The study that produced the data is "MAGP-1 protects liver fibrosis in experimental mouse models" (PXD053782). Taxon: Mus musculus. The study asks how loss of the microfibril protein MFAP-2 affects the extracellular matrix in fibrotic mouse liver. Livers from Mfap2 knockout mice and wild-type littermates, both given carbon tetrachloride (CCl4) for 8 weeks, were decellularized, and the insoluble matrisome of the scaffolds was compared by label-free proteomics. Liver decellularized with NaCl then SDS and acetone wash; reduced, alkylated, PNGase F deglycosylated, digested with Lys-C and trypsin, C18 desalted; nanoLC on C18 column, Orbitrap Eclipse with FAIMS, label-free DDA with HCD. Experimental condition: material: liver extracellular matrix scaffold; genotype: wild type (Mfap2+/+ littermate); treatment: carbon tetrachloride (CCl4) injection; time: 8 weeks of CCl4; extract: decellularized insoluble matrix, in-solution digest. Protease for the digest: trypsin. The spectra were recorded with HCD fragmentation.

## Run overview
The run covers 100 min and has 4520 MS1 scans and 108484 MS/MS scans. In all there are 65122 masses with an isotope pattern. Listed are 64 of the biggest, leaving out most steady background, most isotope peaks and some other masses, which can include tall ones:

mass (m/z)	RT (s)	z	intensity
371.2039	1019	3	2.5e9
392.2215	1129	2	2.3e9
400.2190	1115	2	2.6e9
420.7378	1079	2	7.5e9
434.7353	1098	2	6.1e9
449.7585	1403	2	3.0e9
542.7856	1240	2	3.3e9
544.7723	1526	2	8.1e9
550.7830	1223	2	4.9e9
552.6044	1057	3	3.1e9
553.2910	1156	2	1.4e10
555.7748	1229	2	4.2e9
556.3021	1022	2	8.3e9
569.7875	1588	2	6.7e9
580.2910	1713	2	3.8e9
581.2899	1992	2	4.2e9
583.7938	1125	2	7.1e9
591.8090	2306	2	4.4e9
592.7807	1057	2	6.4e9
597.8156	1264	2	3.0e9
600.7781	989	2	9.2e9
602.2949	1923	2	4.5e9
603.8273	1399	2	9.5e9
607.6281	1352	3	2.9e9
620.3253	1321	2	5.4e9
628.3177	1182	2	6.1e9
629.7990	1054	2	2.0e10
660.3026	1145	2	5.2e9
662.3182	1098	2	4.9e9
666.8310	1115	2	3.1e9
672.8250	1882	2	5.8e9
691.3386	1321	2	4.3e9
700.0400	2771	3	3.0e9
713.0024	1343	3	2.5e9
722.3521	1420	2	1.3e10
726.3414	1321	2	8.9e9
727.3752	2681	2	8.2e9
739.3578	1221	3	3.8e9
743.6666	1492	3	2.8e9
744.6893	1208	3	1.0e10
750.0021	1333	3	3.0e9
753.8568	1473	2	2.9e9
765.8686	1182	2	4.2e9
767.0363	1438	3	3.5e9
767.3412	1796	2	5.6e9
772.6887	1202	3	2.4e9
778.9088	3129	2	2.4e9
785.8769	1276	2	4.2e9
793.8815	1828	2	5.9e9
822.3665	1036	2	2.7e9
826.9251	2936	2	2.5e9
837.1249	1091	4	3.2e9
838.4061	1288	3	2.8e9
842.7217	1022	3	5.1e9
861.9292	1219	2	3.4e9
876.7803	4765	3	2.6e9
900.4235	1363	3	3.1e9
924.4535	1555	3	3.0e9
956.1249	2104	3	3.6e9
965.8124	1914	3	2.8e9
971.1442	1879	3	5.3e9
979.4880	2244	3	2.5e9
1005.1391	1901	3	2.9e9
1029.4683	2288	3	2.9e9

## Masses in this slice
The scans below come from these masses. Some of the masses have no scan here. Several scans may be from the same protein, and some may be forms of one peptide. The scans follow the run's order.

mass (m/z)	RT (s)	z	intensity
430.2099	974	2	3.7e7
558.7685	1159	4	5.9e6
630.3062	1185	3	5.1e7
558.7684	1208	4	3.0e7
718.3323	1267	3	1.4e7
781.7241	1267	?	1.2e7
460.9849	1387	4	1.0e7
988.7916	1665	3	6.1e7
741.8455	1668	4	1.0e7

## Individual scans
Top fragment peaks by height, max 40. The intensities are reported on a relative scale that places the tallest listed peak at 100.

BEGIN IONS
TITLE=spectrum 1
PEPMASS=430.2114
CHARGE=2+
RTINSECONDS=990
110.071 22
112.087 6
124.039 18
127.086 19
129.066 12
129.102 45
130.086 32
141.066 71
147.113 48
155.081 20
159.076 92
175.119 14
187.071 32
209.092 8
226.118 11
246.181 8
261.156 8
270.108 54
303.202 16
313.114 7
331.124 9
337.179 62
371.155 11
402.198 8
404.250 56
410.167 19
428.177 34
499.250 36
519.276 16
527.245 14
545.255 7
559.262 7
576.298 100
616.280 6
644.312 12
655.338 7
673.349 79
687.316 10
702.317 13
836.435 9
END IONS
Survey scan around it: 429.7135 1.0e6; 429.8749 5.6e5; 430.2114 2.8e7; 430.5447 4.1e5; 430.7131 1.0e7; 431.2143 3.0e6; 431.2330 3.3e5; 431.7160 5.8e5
Ranked matches: {"GEPGDTGVK": 0.99}
What each peak is: 127.086: int. PG-CO, 129.102: y1-H2O, 130.086: y1-NH3, 147.113: y1, 155.081: int. PG, 159.076: a2, 187.071: b2, 246.181: y2, 270.108: int. PGD, 303.202: y3, 331.124: int. GDTG, 337.179: y7²⁺, 371.155: int. PGDT, 404.250: y4, 428.177: int. PGDTG, 519.276: y5, 527.245: int. PGDTGV, 576.298: y6, 655.338: y7-H2O, 673.349: y7

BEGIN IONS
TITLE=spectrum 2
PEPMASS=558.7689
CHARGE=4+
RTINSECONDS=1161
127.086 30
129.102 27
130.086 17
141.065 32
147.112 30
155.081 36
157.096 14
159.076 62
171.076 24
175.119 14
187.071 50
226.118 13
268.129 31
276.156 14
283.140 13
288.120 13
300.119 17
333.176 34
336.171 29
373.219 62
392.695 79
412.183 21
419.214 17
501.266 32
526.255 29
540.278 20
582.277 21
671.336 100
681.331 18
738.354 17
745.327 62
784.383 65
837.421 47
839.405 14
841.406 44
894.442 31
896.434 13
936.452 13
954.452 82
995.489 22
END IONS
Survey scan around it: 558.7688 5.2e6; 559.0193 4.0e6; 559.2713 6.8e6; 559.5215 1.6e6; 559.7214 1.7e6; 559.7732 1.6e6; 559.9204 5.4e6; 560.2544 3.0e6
Ranked matches: {"GETGPAGRP[Oxidation]GEVGPP[Oxidation]GP[Oxidation]P[Oxidation]GPAGEK": 0.60}
What each peak is: 127.086: int. GP-CO, 129.102: y1-H2O, 130.086: y1-NH3, 147.112: y1, 155.081: int. GP, 157.096: int. VG, 159.076: a2, 171.076: int. P[Oxidation]G, 187.071: b2, 226.118: int. GPA, 268.129: int. GPP[Oxidation], 276.156: y2, 283.140: int. GPAG, 288.120: b3, 300.119: int. P[Oxidation]GE, 333.176: y3, 336.171: y7²⁺, 392.695: y8²⁺, 501.266: y5, 526.255: y11²⁺, 540.278: y6-H2O, 582.277: b13-H2O²⁺, 671.336: y7, 784.383: y8, 839.405: b9, 841.406: y9, 954.452: y10

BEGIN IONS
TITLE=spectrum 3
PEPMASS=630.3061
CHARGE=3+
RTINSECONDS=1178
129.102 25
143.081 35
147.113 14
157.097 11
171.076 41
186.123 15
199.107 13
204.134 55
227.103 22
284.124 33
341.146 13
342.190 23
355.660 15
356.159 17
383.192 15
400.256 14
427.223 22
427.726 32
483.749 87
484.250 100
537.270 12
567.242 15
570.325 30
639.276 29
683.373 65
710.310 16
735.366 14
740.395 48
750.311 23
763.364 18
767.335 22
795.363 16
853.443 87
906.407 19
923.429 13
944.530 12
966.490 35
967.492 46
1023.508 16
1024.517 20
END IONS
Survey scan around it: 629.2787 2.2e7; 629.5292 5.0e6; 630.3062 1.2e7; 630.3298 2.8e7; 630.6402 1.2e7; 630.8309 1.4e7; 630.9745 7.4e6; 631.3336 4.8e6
Ranked matches: {"VGP[Oxidation]P[Oxidation]GPSGNAGP[Oxidation]P[Oxidation]GP[Oxidation]P[Oxidation]GPVGK": 0.35, "VGPP[Oxidation]GP[Oxidation]SGNAGP[Oxidation]P[Oxidation]GP[Oxidation]P[Oxidation]GPVGK": 0.30}
The doubt is over which residue is modified.
What each peak is (top candidate): 129.102: a2, 143.081: int. GP[Oxidation]-CO, 147.113: y1, 157.097: b2, 171.076: int. GP[Oxidation], 186.123: y2-H2O, 199.107: int. P[Oxidation]P[Oxidation]-CO, 204.134: y2, 227.103: int. P[Oxidation]P[Oxidation], 284.124: int. GP[Oxidation]P[Oxidation], 341.146: int. GP[Oxidation]P[Oxidation]G, 342.190: y7²⁺, 356.159: int. PSGN, 383.192: b4, 400.256: y4, 427.223: y9²⁺, 483.749: y10²⁺, 484.250: y10²⁺ isotope, 537.270: b6, 567.242: int. P[Oxidation]P[Oxidation]GP[Oxidation]P[Oxidation]G, 570.325: y6, 683.373: y7, 740.395: y8, 795.363: b9, 853.443: y9, 923.429: b11, 966.490: y10, 1023.508: y11, 1024.517: y11 isotope

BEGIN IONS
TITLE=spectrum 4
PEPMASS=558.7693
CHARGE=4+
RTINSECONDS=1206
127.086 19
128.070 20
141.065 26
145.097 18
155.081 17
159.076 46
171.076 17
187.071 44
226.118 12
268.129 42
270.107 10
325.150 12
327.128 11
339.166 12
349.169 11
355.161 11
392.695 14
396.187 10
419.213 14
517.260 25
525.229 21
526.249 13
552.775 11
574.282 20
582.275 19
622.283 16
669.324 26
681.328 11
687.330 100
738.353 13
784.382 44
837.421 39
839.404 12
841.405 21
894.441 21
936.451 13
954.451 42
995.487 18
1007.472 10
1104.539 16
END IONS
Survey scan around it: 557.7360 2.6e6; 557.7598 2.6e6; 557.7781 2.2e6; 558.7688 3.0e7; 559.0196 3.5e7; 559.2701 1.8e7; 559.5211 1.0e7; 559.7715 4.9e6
Ranked matches: {"GETGPAGRP[Oxidation]GEVGPP[Oxidation]GPP[Oxidation]GP[Oxidation]AGEK": 0.30}
What each peak is: 127.086: int. GP-CO, 155.081: int. GP, 159.076: a2, 171.076: int. P[Oxidation]G, 187.071: b2, 226.118: int. GPA, 268.129: int. GPP[Oxidation], 270.107: b3-H2O, 325.150: int. GPP[Oxidation]G, 327.128: b4-H2O, 355.161: int. P[Oxidation]GP[Oxidation]A, 392.695: y8²⁺, 517.260: y5, 574.282: y6, 582.275: b13-H2O²⁺, 669.324: y7-H2O, 687.330: y7, 784.382: y8, 839.404: b9, 841.405: y9, 954.451: y10

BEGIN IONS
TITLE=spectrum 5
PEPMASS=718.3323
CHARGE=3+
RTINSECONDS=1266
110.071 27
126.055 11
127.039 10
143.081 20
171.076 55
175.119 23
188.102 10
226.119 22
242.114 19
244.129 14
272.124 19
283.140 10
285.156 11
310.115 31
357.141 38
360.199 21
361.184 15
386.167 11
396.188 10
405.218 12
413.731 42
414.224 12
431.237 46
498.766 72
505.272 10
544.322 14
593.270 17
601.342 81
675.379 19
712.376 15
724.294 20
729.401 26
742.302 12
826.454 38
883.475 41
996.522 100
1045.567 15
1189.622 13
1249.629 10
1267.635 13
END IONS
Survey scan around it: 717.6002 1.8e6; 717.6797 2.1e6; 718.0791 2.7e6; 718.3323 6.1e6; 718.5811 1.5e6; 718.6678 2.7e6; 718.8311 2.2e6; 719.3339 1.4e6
Ranked matches: {"GSP[Oxidation]GADGP[Oxidation]AGSP[Oxidation]GTP[Oxidation]GPQGIAGQR": 0.65}
What each peak is: 143.081: int. P[Oxidation]G-CO, 171.076: int. P[Oxidation]G, 175.119: y1, 226.119: int. PQ, 242.114: int. P[Oxidation]GA, 272.124: int. P[Oxidation]GT, 283.140: int. GPQ, 357.141: int. P[Oxidation]GAD, 360.199: y3, 386.167: b5, 396.188: int. P[Oxidation]GPQ, 405.218: y8-NH3²⁺, 413.731: y8²⁺, 431.237: y4, 498.766: y10²⁺, 544.322: y5, 601.342: y6, 712.376: y7-NH3, 724.294: b9-H2O, 729.401: y7, 742.302: b9, 826.454: y8, 883.475: y9, 996.522: y10, 1249.629: y13-H2O, 1267.635: y13

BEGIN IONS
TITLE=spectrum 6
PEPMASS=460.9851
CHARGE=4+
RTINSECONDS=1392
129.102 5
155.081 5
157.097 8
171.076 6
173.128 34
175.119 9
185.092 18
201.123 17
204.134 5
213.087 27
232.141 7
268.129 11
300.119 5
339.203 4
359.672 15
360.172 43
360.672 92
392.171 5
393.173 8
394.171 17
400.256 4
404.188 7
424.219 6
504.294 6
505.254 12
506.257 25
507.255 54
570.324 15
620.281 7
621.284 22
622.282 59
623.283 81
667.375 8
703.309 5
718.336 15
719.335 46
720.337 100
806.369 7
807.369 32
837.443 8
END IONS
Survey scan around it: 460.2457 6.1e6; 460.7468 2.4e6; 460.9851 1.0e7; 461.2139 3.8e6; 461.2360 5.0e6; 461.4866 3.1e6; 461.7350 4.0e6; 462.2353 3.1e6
Ranked matches: {"VGPP[Oxidation]GPSGNAGPP[Oxidation]GPP[Oxidation]GPVGK": 0.35}
What each peak is: 129.102: a2, 157.097: b2, 204.134: y2, 400.256: y4, 424.219: b5, 570.324: y6, 667.375: y7, 837.443: y9

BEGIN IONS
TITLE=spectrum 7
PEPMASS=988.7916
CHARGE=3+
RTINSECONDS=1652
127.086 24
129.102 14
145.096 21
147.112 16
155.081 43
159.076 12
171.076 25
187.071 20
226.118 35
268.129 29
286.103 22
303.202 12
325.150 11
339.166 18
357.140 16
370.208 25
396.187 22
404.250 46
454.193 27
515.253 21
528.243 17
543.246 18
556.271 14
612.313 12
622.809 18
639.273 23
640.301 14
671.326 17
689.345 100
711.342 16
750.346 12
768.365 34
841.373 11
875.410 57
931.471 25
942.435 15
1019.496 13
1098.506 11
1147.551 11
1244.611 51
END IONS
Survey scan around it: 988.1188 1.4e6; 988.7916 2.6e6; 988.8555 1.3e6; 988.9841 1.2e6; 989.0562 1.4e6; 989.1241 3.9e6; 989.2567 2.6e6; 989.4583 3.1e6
Ranked matches: {"GEAGPP[Oxidation]GPAGFAGPP[Oxidation]GADGQP[Oxidation]GAKGEP[Oxidation]GDTGVK": 0.30}
What each peak is: 129.102: y1-H2O, 147.112: y1, 159.076: a2, 187.071: b2, 226.118: int. AGP, 268.129: int. GPP[Oxidation], 286.103: int. P[Oxidation]GD, 303.202: y3, 325.150: int. GPP[Oxidation]G, 339.166: int. AGPP[Oxidation], 357.140: int. P[Oxidation]GAD, 370.208: int. P[Oxidation]GAK, 396.187: int. P[Oxidation]GPAG, 404.250: y4, 454.193: int. PP[Oxidation]GAD, 556.271: int. P[Oxidation]GAKGE, 622.809: y13²⁺, 689.345: y7, 750.346: b9, 875.410: y9, 1244.611: y13

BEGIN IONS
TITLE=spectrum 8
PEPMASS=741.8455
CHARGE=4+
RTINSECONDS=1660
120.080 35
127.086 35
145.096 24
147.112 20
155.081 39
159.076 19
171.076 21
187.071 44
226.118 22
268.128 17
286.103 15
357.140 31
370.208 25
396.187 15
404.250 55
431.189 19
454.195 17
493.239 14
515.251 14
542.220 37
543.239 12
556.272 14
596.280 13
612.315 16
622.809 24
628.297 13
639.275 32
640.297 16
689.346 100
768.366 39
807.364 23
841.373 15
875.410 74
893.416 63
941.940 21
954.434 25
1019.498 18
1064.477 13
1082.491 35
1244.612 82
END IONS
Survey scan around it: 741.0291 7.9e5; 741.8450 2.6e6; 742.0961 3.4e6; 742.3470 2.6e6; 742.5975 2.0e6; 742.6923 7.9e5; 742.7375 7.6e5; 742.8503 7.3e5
Ranked matches: {"GEAGPP[Oxidation]GPAGFAGPP[Oxidation]GADGQP[Oxidation]GAKGEP[Oxidation]GDTGVK": 0.30}
What each peak is: 120.080: imm(F), 127.086: int. GP-CO, 147.112: y1, 155.081: int. GP, 159.076: a2, 171.076: int. P[Oxidation]G, 187.071: b2, 226.118: int. AGP, 268.128: int. GPP[Oxidation], 286.103: int. P[Oxidation]GD, 357.140: int. P[Oxidation]GAD, 370.208: int. P[Oxidation]GAK, 396.187: int. P[Oxidation]GPAG, 404.250: y4, 454.195: int. PP[Oxidation]GAD, 493.239: int. PP[Oxidation]GPAG, 542.220: int. P[Oxidation]GADGQ, 543.239: int. P[Oxidation]GDTGV, 556.272: int. P[Oxidation]GAKGE, 622.809: y13²⁺, 628.297: y20³⁺, 689.346: y7, 807.364: b10, 875.410: y9, 893.416: y19²⁺, 941.940: y20²⁺, 954.434: b11, 1064.477: b13-H2O, 1082.491: b13, 1244.612: y13

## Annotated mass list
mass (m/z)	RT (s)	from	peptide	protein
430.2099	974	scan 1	GEPGDTGVK	Col1a1
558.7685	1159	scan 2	GETGPAGRP[Oxidation]GEVGPP[Oxidation]GP[Oxidation]P[Oxidation]GPAGEK (uncertain)	Col1a1, if the peptide is right
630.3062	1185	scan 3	VGP[Oxidation]P[Oxidation]GPSGNAGP[Oxidation]P[Oxidation]GP[Oxidation]P[Oxidation]GPVGK (only a guess)	Col1a1, if the peptide is right
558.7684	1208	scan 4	GETGPAGRP[Oxidation]GEVGPP[Oxidation]GPP[Oxidation]GP[Oxidation]AGEK (only a guess)	Col1a1, if the peptide is right
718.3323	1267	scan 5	GSP[Oxidation]GADGP[Oxidation]AGSP[Oxidation]GTP[Oxidation]GPQGIAGQR (uncertain)	Col1a1, if the peptide is right
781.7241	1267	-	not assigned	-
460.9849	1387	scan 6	VGPP[Oxidation]GPSGNAGPP[Oxidation]GPP[Oxidation]GPVGK (only a guess)	Col1a1, if the peptide is right
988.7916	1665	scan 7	GEAGPP[Oxidation]GPAGFAGPP[Oxidation]GADGQP[Oxidation]GAKGEP[Oxidation]GDTGVK (only a guess)	Col1a1, if the peptide is right
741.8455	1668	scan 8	GEAGPP[Oxidation]GPAGFAGPP[Oxidation]GADGQP[Oxidation]GAKGEP[Oxidation]GDTGVK (only a guess)	Col1a1, if the peptide is right